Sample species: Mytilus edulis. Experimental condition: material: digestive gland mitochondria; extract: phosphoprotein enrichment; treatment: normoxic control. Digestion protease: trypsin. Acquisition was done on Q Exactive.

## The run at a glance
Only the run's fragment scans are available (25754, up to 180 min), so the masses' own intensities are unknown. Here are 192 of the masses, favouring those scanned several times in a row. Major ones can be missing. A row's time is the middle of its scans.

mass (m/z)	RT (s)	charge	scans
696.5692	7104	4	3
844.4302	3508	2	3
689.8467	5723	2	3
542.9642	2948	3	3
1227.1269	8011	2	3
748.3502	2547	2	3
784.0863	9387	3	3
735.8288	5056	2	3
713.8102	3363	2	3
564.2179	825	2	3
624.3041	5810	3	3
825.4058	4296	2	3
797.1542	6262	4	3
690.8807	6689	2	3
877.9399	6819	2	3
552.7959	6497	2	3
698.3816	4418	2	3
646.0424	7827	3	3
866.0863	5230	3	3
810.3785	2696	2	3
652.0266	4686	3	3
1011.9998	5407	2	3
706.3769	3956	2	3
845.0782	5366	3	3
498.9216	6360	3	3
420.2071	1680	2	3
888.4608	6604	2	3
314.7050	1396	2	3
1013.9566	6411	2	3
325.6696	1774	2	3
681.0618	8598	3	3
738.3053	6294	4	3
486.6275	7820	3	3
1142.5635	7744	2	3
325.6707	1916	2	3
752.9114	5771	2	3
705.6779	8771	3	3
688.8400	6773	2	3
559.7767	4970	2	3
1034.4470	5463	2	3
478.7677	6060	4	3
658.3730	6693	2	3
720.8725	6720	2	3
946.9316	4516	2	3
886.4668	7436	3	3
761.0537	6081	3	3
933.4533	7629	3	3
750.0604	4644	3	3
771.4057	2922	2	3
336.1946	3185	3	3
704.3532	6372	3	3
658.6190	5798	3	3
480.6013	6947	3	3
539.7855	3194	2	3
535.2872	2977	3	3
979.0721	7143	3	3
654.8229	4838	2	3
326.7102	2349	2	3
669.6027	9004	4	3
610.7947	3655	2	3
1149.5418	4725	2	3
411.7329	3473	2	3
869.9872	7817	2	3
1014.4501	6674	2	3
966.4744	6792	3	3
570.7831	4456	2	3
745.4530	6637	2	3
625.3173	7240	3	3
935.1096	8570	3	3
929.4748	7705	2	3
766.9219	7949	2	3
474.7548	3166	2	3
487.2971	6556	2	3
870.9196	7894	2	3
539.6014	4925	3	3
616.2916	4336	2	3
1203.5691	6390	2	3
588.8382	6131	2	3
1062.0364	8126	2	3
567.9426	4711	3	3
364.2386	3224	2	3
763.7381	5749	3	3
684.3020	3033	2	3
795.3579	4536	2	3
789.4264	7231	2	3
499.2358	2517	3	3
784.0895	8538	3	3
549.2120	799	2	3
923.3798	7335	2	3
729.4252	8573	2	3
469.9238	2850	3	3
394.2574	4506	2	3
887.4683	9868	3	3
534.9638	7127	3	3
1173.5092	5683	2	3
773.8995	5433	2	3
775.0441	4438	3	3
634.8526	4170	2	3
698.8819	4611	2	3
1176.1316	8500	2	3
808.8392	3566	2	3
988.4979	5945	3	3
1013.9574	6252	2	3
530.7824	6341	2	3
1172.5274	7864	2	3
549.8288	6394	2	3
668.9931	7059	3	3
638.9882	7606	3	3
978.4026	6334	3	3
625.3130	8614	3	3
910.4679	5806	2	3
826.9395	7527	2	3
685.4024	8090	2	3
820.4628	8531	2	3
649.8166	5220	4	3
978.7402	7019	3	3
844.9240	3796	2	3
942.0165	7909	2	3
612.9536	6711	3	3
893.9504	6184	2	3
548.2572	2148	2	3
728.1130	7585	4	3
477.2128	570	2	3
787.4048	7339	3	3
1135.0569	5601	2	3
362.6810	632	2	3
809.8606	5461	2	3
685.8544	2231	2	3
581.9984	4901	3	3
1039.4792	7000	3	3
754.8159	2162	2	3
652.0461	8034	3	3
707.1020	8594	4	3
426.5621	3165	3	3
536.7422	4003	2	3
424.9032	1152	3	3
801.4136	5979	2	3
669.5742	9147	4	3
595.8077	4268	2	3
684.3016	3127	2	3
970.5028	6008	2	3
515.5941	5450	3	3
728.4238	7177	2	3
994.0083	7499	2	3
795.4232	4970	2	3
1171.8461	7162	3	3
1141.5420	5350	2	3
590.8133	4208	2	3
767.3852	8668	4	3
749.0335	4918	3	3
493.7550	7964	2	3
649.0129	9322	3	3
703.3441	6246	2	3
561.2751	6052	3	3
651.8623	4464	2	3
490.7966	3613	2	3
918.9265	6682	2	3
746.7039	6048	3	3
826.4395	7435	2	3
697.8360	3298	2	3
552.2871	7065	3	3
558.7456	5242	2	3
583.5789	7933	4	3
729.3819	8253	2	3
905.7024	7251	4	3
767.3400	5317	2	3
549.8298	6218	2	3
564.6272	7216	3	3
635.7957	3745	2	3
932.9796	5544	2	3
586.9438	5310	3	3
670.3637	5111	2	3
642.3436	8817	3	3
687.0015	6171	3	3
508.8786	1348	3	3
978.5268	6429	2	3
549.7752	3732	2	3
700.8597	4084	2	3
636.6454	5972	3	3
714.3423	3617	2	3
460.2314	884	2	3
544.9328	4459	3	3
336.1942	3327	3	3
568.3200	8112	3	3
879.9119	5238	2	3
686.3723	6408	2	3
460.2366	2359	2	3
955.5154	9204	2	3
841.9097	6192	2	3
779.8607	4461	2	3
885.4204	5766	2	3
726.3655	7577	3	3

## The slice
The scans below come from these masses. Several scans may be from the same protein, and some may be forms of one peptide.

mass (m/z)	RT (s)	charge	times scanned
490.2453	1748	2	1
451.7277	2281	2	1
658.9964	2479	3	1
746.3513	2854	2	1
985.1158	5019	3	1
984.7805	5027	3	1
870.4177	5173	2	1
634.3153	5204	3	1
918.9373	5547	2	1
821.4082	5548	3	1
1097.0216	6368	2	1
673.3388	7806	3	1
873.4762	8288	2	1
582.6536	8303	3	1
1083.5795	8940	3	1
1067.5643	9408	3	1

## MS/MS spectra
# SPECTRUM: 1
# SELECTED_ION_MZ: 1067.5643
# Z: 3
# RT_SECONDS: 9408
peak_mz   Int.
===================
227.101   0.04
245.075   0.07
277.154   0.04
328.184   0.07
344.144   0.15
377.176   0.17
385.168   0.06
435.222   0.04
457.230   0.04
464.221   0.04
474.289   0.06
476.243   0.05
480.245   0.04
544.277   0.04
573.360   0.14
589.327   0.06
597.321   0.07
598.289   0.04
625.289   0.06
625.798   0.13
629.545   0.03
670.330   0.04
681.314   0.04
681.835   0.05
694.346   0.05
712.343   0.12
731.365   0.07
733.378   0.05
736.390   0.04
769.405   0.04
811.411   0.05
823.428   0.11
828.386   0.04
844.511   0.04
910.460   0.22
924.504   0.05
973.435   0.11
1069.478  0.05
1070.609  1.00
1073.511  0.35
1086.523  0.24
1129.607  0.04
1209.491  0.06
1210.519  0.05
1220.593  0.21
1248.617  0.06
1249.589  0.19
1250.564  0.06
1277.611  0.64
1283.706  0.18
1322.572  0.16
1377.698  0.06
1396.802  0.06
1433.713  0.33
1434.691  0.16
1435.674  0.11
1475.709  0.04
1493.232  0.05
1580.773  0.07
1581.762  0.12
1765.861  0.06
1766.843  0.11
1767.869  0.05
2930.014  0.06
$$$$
Peaks accounted for:
* 328.184 = b3
* 344.144 = internal VDE
* 385.168 = internal PEGT
* 457.230 = internal LVDE
* 474.289 = y4
* 573.360 = y5
* 597.321 = internal PEGTIV
* 844.511 = y8
* 973.435 = b9
* 1069.478 = b10-NH3
* 1070.609 = y10
* 1086.523 = b10
* 1249.589 = b11
* 1283.706 = y12
* 1396.802 = y13
Possible identities:
1. VDLQC(cam)SNGVIYLVDEVLNVPEGTIVDVIK [90%]

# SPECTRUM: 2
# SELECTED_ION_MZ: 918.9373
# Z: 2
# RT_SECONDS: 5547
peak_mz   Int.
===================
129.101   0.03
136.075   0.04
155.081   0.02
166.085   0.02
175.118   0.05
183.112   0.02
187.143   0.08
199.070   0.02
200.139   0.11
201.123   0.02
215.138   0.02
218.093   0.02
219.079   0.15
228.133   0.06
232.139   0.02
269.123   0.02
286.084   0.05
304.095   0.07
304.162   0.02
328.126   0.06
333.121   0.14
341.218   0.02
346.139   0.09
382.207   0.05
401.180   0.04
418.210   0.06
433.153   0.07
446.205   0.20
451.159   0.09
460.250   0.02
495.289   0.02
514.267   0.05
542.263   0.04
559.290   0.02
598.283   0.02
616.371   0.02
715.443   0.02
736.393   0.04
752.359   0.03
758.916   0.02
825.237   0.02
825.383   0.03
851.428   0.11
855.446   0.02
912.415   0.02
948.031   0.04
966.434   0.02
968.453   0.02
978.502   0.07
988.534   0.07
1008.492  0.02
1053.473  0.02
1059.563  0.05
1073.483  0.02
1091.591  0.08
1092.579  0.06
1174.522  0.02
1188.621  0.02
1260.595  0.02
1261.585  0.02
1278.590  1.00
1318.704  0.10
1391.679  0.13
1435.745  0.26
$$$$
Peaks accounted for:
* 155.081 = b2-CH4SO
* 175.118 = y1
* 200.139 = internal NL-CO
* 219.079 = b2
* 228.133 = internal NL
* 269.123 = b3-CH4SO
* 304.162 = y2
* 333.121 = b3
* 341.218 = internal NLL
* 382.207 = b4-CH4SO
* 418.210 = a4
* 446.205 = b4
* 495.289 = b5-CH4SO
* 542.263 = b5-NH3
* 559.290 = b5
* 598.283 = internal PQSDVA
* 752.359 = y6
* 851.428 = y7
* 966.434 = y8
* 968.453 = b9-H2O
* 1053.473 = y9
* 1260.595 = y11-H2O
* 1261.585 = y11-NH3
* 1278.590 = y11
* 1391.679 = y12
Possible identities:
1. M(ox)ANLLPQSDVATFEER [90%]

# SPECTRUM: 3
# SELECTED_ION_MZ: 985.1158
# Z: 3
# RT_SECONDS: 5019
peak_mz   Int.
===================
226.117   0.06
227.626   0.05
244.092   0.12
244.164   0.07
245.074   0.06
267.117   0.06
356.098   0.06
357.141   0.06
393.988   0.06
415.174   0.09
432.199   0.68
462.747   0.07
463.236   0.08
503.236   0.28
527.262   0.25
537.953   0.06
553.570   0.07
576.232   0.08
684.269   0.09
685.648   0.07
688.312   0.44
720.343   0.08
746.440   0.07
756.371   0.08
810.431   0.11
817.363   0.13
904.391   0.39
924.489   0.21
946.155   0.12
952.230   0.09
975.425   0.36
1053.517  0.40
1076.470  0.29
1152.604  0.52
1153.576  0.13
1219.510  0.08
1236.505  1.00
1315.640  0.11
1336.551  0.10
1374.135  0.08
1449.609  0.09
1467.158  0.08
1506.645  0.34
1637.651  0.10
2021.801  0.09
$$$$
Peaks accounted for:
* 244.092 = internal NE
* 245.074 = internal ED
* 415.174 = y3-NH3
* 432.199 = y3
* 462.747 = b9++
* 503.236 = y4
* 527.262 = b10++
* 688.312 = y6
* 810.431 = b8
* 817.363 = y7
* 904.391 = y8
* 924.489 = b9
* 975.425 = y9
* 1053.517 = b10
* 1076.470 = y10
* 1152.604 = b11
* 1236.505 = y11
* 1315.640 = b12
* 1449.609 = y13
* 1506.645 = y14
* 1637.651 = y15
Possible identities:
1. AGIKPEDVNEVYMGNVC(cam)TASEGQAPC(cam)R picked at isotope +1 [99%]

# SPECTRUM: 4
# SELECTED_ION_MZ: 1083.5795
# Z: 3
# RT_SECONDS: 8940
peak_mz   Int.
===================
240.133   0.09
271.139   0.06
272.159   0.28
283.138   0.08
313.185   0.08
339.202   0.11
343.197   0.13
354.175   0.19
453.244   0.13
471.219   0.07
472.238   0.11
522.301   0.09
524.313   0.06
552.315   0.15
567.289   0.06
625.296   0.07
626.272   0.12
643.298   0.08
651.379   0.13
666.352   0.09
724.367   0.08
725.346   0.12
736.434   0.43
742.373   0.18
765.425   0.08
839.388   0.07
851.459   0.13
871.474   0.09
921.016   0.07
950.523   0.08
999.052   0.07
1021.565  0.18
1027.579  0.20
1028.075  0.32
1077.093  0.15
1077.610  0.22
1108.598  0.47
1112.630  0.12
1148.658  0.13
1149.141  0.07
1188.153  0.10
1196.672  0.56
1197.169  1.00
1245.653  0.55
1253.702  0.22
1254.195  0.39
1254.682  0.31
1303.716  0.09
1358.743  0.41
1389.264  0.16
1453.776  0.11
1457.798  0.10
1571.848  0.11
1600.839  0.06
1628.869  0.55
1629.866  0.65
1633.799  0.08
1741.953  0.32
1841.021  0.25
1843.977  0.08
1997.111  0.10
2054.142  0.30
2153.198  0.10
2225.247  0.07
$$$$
Peaks accounted for:
* 240.133 = internal PAA
* 271.139 = internal GNV
* 272.159 = b3
* 313.185 = internal VGGV
* 339.202 = internal PAAV
* 343.197 = b4
* 453.244 = internal PAAVGG
* 472.238 = b5
* 522.301 = y4
* 625.296 = b7-H2O
* 626.272 = b7-NH3
* 643.298 = b7
* 724.367 = b8-H2O
* 725.346 = b8-NH3
* 736.434 = y6
* 742.373 = b8
* 839.388 = b9-H2O
* 851.459 = y7
* 871.474 = y16++
* 921.016 = y17++
* 950.523 = y8
* 999.052 = y19++
* 1021.565 = y9
* 1027.579 = y20++
* 1028.075 = y20++ isotope
* 1077.093 = y21++
* 1108.598 = y10
* 1112.630 = y22++
* 1188.153 = y24-NH3++
* 1196.672 = y24++
* 1197.169 = y24++ isotope
* 1245.653 = y11
* 1254.195 = y25++
* 1303.716 = y26++
* 1358.743 = y12
* 1453.776 = y29++
* 1457.798 = y13
* 1571.848 = y14
* 1628.869 = y15
* 1629.866 = y15 isotope
* 1741.953 = y16
* 1841.021 = y17
* 1997.111 = y19
* 2054.142 = y20
* 2153.198 = y21
Possible identities:
1. SALAEGNVN(deam)PAAVGGVVIGNVLHSAVDTIYIAR [95%]

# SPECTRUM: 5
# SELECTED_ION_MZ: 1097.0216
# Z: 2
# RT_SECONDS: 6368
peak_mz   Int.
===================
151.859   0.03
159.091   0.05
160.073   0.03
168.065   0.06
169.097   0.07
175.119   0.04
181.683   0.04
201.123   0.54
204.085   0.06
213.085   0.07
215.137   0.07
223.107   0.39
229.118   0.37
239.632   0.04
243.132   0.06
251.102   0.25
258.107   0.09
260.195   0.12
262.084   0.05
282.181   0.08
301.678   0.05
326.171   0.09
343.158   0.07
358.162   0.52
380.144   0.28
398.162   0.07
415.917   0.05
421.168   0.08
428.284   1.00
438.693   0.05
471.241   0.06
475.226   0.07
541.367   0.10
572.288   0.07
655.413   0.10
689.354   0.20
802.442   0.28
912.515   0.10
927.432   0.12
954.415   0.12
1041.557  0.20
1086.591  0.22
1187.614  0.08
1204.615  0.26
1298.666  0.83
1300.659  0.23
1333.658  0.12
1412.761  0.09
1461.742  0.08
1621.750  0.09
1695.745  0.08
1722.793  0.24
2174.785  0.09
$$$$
Peaks accounted for:
* 169.097 = internal PA
* 201.123 = a2
* 215.137 = internal IT
* 229.118 = b2
* 243.132 = internal IE
* 258.107 = internal QE
* 260.195 = y2
* 262.084 = internal TC(cam)
* 282.181 = internal LPA
* 358.162 = b3
* 421.168 = internal QEY
* 428.284 = y4
* 471.241 = b4
* 541.367 = y5
* 572.288 = b5
* 655.413 = y6
* 912.515 = y8
* 1041.557 = y9
* 1187.614 = y10-NH3
* 1204.615 = y10
* 1333.658 = y11
* 1461.742 = y12
* 1621.750 = y13
* 1722.793 = y14
Possible identities:
1. DIEITC(cam)QEYEQENLPALK [99%]

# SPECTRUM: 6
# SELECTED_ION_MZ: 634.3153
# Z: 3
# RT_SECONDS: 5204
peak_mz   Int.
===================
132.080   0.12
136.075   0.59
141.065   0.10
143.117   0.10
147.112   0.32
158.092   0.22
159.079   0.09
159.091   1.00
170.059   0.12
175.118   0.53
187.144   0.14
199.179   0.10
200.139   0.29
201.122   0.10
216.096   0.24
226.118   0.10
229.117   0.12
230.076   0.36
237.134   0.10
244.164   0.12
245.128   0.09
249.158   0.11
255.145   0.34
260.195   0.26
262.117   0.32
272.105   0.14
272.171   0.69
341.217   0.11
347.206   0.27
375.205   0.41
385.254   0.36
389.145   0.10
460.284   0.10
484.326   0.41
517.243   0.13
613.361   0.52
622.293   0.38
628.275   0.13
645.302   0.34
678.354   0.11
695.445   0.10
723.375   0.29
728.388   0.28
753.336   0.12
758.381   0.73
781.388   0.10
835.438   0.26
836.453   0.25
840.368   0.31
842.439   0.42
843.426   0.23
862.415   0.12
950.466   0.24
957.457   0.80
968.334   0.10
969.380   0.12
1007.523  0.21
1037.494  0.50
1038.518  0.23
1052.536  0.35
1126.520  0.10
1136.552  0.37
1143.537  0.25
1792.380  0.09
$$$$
Peaks accounted for:
* 158.092 = y1-NH3
* 159.091 = W immonium
* 175.118 = y1
* 201.122 = internal EV-CO
* 229.117 = internal EV
* 230.076 = internal DN
* 255.145 = y2-NH3
* 272.105 = b2-NH3
* 272.171 = y2
* 341.217 = internal VQI
* 385.254 = y3
* 389.145 = internal C(cam)EV
* 484.326 = y4
* 517.243 = b4
* 613.361 = y5
* 628.275 = b5-NH3
* 645.302 = b5
* 728.388 = y6
* 758.381 = b6
* 842.439 = y7
* 957.457 = y8
* 1126.520 = y9-NH3
* 1143.537 = y9
Possible identities:
1. KC(cam)EVQIWDNDEVIPR [99%]

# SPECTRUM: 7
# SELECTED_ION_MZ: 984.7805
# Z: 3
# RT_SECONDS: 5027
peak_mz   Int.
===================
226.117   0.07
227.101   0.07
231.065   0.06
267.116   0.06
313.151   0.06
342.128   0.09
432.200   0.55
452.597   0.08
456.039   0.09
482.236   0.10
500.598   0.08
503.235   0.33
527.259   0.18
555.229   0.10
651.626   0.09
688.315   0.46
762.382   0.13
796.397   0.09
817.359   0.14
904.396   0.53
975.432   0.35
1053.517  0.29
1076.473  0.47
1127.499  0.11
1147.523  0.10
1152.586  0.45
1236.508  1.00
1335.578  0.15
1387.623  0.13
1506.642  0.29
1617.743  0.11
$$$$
Peaks accounted for:
* 227.101 = internal PE
* 342.128 = internal PED
* 432.200 = y3
* 503.235 = y4
* 527.259 = b10++
* 688.315 = y6
* 817.359 = y7
* 904.396 = y8
* 975.432 = y9
* 1053.517 = b10
* 1076.473 = y10
* 1152.586 = b11
* 1236.508 = y11
* 1335.578 = y12
* 1506.642 = y14
* 1617.743 = b15
Possible identities:
1. AGIKPEDVNEVYMGNVC(cam)TASEGQAPC(cam)R [90%]

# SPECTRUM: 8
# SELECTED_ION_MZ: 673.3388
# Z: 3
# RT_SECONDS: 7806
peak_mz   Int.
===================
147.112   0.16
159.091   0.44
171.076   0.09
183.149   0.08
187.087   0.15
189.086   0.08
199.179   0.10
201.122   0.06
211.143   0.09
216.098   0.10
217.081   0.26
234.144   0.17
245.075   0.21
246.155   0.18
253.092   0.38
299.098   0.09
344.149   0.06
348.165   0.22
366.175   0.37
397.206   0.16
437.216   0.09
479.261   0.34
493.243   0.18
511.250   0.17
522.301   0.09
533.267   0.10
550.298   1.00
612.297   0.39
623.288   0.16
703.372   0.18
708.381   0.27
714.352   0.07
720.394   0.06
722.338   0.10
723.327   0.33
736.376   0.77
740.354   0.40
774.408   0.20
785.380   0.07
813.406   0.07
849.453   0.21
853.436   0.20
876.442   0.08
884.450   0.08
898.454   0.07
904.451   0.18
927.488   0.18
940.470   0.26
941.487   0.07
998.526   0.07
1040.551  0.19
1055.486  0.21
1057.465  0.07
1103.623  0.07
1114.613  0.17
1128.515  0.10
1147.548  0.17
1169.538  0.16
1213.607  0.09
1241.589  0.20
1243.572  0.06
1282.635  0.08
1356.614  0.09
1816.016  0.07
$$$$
Peaks accounted for:
* 147.112 = y1
* 159.091 = W immonium
* 201.122 = internal SI
* 216.098 = internal TN
* 234.144 = y2
* 253.092 = b2
* 348.165 = b3-H2O
* 366.175 = b3
* 397.206 = y3
* 479.261 = b4
* 493.243 = y4-H2O
* 511.250 = y4
* 522.301 = a5
* 550.298 = b5
* 612.297 = y5
* 708.381 = a6
* 722.338 = y6-H2O
* 723.327 = y6-NH3
* 736.376 = b6
* 740.354 = y6
* 849.453 = b7
* 853.436 = y7
* 940.470 = y8
* 1147.548 = b10-H2O
* 1169.538 = y10
Possible identities:
1. HDILAWLNDSIQTNYSK [99%]

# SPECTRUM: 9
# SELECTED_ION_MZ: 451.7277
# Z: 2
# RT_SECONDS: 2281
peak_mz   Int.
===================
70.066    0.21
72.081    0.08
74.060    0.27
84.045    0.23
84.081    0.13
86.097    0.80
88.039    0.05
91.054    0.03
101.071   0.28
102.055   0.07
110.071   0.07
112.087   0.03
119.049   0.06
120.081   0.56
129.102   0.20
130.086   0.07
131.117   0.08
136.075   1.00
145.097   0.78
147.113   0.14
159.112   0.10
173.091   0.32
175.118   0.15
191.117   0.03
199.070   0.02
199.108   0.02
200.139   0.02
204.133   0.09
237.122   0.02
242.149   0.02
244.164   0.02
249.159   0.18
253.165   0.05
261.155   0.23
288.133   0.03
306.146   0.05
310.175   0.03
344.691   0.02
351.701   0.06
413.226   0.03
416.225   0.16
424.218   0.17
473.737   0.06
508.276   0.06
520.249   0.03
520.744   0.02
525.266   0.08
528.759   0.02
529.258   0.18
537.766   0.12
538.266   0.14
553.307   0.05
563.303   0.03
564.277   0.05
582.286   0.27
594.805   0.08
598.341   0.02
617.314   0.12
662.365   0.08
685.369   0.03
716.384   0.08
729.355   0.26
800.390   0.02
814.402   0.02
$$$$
Peaks accounted for:
* 74.060 = a1
* 84.081 = K-NH3 immonium
* 120.081 = F immonium
* 129.102 = y1-H2O
* 130.086 = y1-NH3
* 136.075 = Y immonium
* 145.097 = a2
* 147.113 = y1
* 173.091 = b2
* 204.133 = y2
* 261.155 = y3
* 288.133 = internal FGT-H2O
* 306.146 = internal FGT
* 424.218 = y4
* 525.266 = y5
* 564.277 = y6-H2O
* 582.286 = y6
* 729.355 = y7
* 800.390 = y8
Possible identities:
1. TAFGTYGGK picked at isotope +1 [99%]

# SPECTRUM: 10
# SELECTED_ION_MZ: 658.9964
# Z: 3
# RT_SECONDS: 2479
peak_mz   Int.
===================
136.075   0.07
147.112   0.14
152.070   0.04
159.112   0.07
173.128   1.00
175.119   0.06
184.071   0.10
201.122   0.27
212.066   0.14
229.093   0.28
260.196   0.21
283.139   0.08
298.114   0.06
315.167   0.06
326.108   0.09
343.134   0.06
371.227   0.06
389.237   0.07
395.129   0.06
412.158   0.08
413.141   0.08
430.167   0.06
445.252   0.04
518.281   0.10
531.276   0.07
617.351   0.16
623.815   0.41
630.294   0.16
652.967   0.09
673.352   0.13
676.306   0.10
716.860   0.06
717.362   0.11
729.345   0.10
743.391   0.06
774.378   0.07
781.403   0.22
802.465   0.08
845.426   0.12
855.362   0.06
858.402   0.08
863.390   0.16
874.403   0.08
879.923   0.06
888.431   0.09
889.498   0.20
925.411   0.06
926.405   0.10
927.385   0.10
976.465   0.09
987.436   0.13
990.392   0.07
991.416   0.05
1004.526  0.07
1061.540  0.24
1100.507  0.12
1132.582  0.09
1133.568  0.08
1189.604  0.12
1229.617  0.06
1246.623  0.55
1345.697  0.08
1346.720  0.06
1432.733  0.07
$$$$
Peaks accounted for:
* 147.112 = y1
* 173.128 = a2
* 201.122 = b2
* 229.093 = internal NN
* 260.196 = y2
* 315.167 = b3
* 343.134 = internal NNN
* 371.227 = y3-H2O
* 389.237 = y3
* 430.167 = internal NNNS
* 445.252 = y8++
* 518.281 = y4
* 531.276 = y10++
* 617.351 = y5
* 623.815 = y13++
* 673.352 = y14++
* 716.860 = y15++
* 729.345 = b7
* 802.465 = y7
* 858.402 = b18++
* 889.498 = y8
* 1004.526 = y9
* 1061.540 = y10
* 1132.582 = y11
* 1189.604 = y12
* 1229.617 = y13-NH3
* 1246.623 = y13
* 1345.697 = y14
* 1432.733 = y15
Possible identities:
1. TVNNNSVGGAGDSGKVEELK [99%]

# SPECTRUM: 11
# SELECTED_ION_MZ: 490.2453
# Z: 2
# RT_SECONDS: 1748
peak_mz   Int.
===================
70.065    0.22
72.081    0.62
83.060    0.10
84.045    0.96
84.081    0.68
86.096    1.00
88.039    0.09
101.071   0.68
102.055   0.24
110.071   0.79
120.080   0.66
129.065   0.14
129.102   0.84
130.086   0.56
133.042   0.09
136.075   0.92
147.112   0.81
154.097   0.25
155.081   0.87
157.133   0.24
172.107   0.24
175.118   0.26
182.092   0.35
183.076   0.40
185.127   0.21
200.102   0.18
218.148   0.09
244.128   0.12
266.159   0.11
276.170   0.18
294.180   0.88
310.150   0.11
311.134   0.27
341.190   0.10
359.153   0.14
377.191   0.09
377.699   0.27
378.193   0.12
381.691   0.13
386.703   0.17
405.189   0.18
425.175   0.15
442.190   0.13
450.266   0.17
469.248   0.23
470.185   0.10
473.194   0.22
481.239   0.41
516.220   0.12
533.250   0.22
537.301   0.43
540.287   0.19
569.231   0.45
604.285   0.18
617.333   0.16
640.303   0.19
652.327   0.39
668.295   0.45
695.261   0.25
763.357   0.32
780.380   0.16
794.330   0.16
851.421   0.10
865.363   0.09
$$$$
Peaks accounted for:
* 72.081 = V immonium
* 84.045 = Q-NH3 immonium
* 84.081 = K-NH3 immonium
* 88.039 = D immonium
* 101.071 = a1
* 120.080 = F immonium
* 129.102 = y1-H2O
* 130.086 = y1-NH3
* 147.112 = y1
* 172.107 = a2
* 182.092 = b2-H2O
* 183.076 = b2-NH3
* 200.102 = b2
* 244.128 = internal SGV
* 276.170 = y2-H2O
* 294.180 = y2
* 310.150 = b3-H2O
* 311.134 = b3-NH3
* 359.153 = internal DSGV
* 381.691 = y7-H2O++
* 425.175 = b4-H2O
* 450.266 = y4
* 481.239 = precursor-H2O++
* 537.301 = y5
* 569.231 = b6-H2O
* 652.327 = y6
* 668.295 = b7-H2O
* 763.357 = y7-NH3
* 780.380 = y7
* 851.421 = y8
Possible identities:
1. QAQDSGVFK [99%]

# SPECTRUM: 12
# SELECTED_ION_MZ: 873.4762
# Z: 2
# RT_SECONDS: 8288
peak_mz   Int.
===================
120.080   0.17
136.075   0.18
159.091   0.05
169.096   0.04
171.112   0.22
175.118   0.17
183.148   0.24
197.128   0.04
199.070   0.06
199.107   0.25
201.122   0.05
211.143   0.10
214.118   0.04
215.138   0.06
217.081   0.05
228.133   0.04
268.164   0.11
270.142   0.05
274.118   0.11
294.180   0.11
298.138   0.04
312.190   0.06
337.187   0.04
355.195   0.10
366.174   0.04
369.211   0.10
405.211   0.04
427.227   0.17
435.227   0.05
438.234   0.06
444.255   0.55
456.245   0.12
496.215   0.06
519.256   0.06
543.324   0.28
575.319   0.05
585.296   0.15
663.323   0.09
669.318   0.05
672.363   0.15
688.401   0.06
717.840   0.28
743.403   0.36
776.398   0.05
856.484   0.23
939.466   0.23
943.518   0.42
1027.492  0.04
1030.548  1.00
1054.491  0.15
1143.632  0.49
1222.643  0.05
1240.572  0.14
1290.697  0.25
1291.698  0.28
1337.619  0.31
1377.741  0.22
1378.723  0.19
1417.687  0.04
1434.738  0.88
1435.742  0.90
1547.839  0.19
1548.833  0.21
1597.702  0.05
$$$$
Peaks accounted for:
* 120.080 = F immonium
* 169.096 = internal PA
* 171.112 = a2
* 175.118 = y1
* 183.148 = internal PI-CO
* 197.128 = internal VP
* 199.107 = b2
* 201.122 = internal LS
* 211.143 = internal PI
* 268.164 = internal PIG
* 270.142 = internal PAT
* 294.180 = b3-H2O
* 312.190 = b3
* 355.195 = internal PIGS
* 369.211 = b4
* 405.211 = internal IGSF
* 427.227 = y4-NH3
* 438.234 = b5-H2O
* 444.255 = y4
* 456.245 = b5
* 543.324 = y5
* 585.296 = b6-H2O
* 672.363 = y6
* 743.403 = y7
* 856.484 = y8
* 943.518 = y9
* 1030.548 = y10
* 1143.632 = y11
* 1290.697 = y12
* 1291.698 = y12 isotope
* 1377.741 = y13
* 1434.738 = y14
* 1435.742 = y14 isotope
* 1547.839 = y15
* 1548.833 = y15 isotope
Possible identities:
1. TPIGSFLSSLAEVPATR [99%]
Likely interfering peptide: DTVNPLPASQYPPWDYINNPYR, 3+, precursor 874.09. Ions: b2 217.081, y5 663.323, y6 776.398, y7 939.466, y8 1054.491, y9 1240.572, y10 1337.619

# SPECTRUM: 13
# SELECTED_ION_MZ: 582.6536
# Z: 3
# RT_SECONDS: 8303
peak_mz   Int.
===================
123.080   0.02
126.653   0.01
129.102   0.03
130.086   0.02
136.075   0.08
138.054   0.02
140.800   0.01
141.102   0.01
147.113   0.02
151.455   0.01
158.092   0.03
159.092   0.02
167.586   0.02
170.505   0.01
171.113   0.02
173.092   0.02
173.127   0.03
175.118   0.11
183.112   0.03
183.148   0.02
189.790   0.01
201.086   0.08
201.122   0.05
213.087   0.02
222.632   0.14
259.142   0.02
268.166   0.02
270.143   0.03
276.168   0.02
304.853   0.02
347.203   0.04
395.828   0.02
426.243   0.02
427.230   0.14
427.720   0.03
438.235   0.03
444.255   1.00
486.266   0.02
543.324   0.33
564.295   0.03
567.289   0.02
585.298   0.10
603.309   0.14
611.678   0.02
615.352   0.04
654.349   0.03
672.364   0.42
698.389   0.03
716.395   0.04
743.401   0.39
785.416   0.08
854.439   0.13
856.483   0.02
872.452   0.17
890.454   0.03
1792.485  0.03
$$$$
Same neutral mass as scan 12, in a different charge state and at about the same time. The peaks in common include that scan's y1, y4, y5, y6, y7 and y8.
Peaks accounted for:
* 158.092 = y1-NH3
* 171.113 = a2
* 173.092 = internal AT
* 173.127 = internal LS-CO
* 175.118 = y1
* 183.112 = internal LS-H2O
* 201.086 = internal AE
* 201.122 = internal LS
* 222.632 = y4++
* 259.142 = y2-NH3
* 268.166 = internal PIG
* 270.143 = internal PAT
* 276.168 = y2
* 347.203 = y3
* 426.243 = y4-H2O
* 427.230 = y4-NH3
* 438.235 = b5-H2O
* 444.255 = y4
* 543.324 = y5
* 585.298 = b6-H2O
* 603.309 = b6
* 615.352 = internal PIGSFL
* 654.349 = y6-H2O
* 672.364 = y6
* 698.389 = b7-H2O
* 716.395 = b7
* 743.401 = y7
* 785.416 = b8-H2O
* 856.483 = y8
* 872.452 = b9-H2O
* 890.454 = b9
Possible identities:
1. TPIGSFLSSLAEVPATR [99%]

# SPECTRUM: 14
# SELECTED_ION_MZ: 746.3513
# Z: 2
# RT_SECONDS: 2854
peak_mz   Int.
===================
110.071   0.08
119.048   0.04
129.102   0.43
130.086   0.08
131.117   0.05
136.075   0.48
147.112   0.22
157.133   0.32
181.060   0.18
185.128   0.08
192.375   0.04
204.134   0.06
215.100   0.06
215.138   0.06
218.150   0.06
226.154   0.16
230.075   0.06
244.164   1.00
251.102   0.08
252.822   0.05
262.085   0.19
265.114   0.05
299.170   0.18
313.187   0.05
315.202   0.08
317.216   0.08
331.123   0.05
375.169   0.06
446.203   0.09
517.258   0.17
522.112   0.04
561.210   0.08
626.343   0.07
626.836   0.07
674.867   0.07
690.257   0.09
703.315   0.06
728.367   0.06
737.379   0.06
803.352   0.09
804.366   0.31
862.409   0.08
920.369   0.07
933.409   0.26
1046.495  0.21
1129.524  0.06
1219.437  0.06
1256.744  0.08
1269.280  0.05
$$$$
Peaks accounted for:
* 129.102 = y1-H2O
* 130.086 = y1-NH3
* 147.112 = y1
* 157.133 = a2
* 185.128 = b2
* 226.154 = y2-H2O
* 244.164 = y2
* 262.085 = internal NM(ox)
* 299.170 = b3
* 375.169 = internal INM(ox)
* 446.203 = b4
* 517.258 = y5
* 703.315 = y7
* 804.366 = y8
* 933.409 = y9
* 1046.495 = y10
* 1129.524 = y11-CH4SO
Possible identities:
1. AINM(ox)LETGETGDPK [99%]

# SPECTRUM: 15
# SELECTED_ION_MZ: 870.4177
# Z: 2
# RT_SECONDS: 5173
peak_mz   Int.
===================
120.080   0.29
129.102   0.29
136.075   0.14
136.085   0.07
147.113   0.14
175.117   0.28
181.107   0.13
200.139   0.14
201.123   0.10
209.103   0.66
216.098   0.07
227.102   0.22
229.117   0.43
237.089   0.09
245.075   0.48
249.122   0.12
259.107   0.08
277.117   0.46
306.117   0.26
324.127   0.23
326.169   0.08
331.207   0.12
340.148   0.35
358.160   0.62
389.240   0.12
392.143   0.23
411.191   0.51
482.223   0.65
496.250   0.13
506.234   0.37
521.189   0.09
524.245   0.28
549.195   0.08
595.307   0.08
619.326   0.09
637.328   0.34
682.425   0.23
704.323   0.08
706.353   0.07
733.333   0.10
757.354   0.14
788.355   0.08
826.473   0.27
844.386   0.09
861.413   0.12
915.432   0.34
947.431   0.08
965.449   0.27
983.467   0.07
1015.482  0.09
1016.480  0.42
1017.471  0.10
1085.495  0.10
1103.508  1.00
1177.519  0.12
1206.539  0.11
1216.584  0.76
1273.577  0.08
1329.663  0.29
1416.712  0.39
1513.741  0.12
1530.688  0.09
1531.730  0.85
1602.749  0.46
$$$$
Peaks accounted for:
* 120.080 = F immonium
* 136.075 = Y immonium
* 175.117 = y1
* 181.107 = a2
* 201.123 = internal SL
* 209.103 = b2
* 216.098 = internal TN
* 249.122 = internal FT
* 306.117 = b3-H2O
* 324.127 = b3
* 496.250 = a5
* 506.234 = b5-H2O
* 524.245 = b5
* 619.326 = b6-H2O
* 637.328 = b6
* 706.353 = b7-H2O
* 757.354 = y6
* 844.386 = y7
* 861.413 = precursor-H2O++
* 915.432 = y8
* 965.449 = b10-H2O
* 983.467 = b10
* 1016.480 = y9
* 1085.495 = y10-H2O
* 1103.508 = y10
* 1216.584 = y11
* 1329.663 = y12
* 1416.712 = y13
* 1513.741 = y14-H2O
* 1531.730 = y14
* 1602.749 = y15
Possible identities:
1. HADSLLSTASGFTNYR [99%]

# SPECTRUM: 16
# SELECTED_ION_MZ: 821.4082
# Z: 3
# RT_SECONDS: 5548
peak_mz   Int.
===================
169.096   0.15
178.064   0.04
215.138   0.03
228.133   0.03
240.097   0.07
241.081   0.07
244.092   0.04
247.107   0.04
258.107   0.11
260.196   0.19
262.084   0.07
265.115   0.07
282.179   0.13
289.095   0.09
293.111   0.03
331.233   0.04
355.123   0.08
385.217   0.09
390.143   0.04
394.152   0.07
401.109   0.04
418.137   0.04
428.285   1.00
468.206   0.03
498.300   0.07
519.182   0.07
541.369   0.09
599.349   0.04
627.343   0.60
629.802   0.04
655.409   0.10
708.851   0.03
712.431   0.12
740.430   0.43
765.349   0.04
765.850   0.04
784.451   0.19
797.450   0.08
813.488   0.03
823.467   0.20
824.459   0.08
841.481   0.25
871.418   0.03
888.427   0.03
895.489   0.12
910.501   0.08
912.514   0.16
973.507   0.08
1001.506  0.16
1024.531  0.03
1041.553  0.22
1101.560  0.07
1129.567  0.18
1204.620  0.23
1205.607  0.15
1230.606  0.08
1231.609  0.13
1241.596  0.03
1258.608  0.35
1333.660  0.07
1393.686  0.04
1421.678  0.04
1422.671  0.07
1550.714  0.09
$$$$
Compared with scan 5, the neutral mass is about 269.17 Da heavier. The peaks in common include scan 5's y2, y4, y5, y6, y8, y9, y10 and y11. Shifted by that mass: scan 5's b2 to 498.300 (b4 here), b3 to 627.343 (b5 here), b4 to 740.430 (b6 here), b5 to 841.481 (b7 here).
Peaks accounted for:
* 169.096 = internal PA
* 215.138 = internal IT
* 228.133 = internal NL
* 240.097 = internal QE-H2O
* 244.092 = internal EN
* 258.107 = internal QE
* 260.196 = y2
* 262.084 = internal TC(cam)
* 265.115 = internal EY-CO
* 282.179 = internal LPA
* 289.095 = internal C(cam)Q
* 293.111 = internal EY
* 331.233 = y3
* 385.217 = b3
* 390.143 = internal TC(cam)Q
* 418.137 = internal C(cam)QE
* 428.285 = y4
* 498.300 = b4
* 519.182 = internal TC(cam)QE
* 541.369 = y5
* 599.349 = a5
* 627.343 = b5
* 629.802 = b10++
* 655.409 = y6
* 712.431 = a6
* 740.430 = b6
* 784.451 = y7
* 823.467 = b7-H2O
* 824.459 = b7-NH3
* 841.481 = b7
* 895.489 = y8-NH3
* 912.514 = y8
* 973.507 = a8
* 1001.506 = b8
* 1024.531 = y9-NH3
* 1041.553 = y9
* 1129.567 = b9
* 1204.620 = y10
* 1230.606 = a10
* 1231.609 = precursor++
* 1258.608 = b10
* 1333.660 = y11
* 1421.678 = b11
* 1550.714 = b12
Possible identities:
1. LRDIEITC(cam)QEYEQENLPALK [99%]

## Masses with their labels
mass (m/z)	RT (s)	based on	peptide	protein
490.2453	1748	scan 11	QAQDSGVFK	ACAA2 (A0A8S3QVF9)
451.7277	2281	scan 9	TAFGTYGGK picked at isotope +1	ACAA2 (A0A8S3QVF9)
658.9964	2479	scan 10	TVNNNSVGGAGDSGKVEELK	Microtubule-associated protein RP/EB family member 1 (A0A8S3RY54)
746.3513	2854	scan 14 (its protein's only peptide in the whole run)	AINM(ox)LETGETGDPK	Large ribosomal subunit protein uL29m (A0A8S3U6K2) (rests on one peptide)
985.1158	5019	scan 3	AGIKPEDVNEVYMGNVC(cam)TASEGQAPC(cam)R picked at isotope +1	acetyl-CoA C-acetyltransferase (A0A8S3RLH2)
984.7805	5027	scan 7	AGIKPEDVNEVYMGNVC(cam)TASEGQAPC(cam)R	acetyl-CoA C-acetyltransferase (A0A8S3RLH2)
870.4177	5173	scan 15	HADSLLSTASGFTNYR	O-acyltransferase (A0A8S3RTR6)
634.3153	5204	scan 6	KC(cam)EVQIWDNDEVIPR	Glyoxylate reductase/hydroxypyruvate reductase (A0A8S3QIS5)
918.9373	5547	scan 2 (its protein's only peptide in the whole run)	M(ox)ANLLPQSDVATFEER	MTMR10_11_12 (A0A8S3RDG2) (rests on one peptide)
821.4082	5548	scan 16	LRDIEITC(cam)QEYEQENLPALK	Microtubule-associated protein RP/EB family member 1 (A0A8S3RY54)
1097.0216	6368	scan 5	DIEITC(cam)QEYEQENLPALK	Microtubule-associated protein RP/EB family member 1 (A0A8S3RY54)
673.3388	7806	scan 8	HDILAWLNDSIQTNYSK	Microtubule-associated protein RP/EB family member 1 (A0A8S3RY54)
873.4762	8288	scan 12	TPIGSFLSSLAEVPATR	acetyl-CoA C-acetyltransferase (A0A8S3RLH2)
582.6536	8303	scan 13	TPIGSFLSSLAEVPATR	acetyl-CoA C-acetyltransferase (A0A8S3RLH2)
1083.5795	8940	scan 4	SALAEGNVN(deam)PAAVGGVVIGNVLHSAVDTIYIAR	a variant or close relative of ACAA2 (A0A8S3QVF9)
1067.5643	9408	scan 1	VDLQC(cam)SNGVIYLVDEVLNVPEGTIVDVIK	FAS1 domain-containing protein (A0A8S3UVK6)

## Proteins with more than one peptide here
- Scans 3, 7, 12 and 13: 2 peptides of acetyl-CoA C-acetyltransferase (MEDL_23607, A0A8S3RLH2). These scans cover residues 34-50 and 63-89 of its 410 residues.
- Scans 4, 9 and 11: 3 peptides of ACAA2 (MEDL_11755, A0A8S3QVF9) or of its close relatives.
- Scans 5, 8, 10 and 16: 4 peptides of Microtubule-associated protein RP/EB family member 1 (MEDL_23786, A0A8S3RY54). These scans cover residues 221-237, 381-400 and 424-443 of its 473 residues.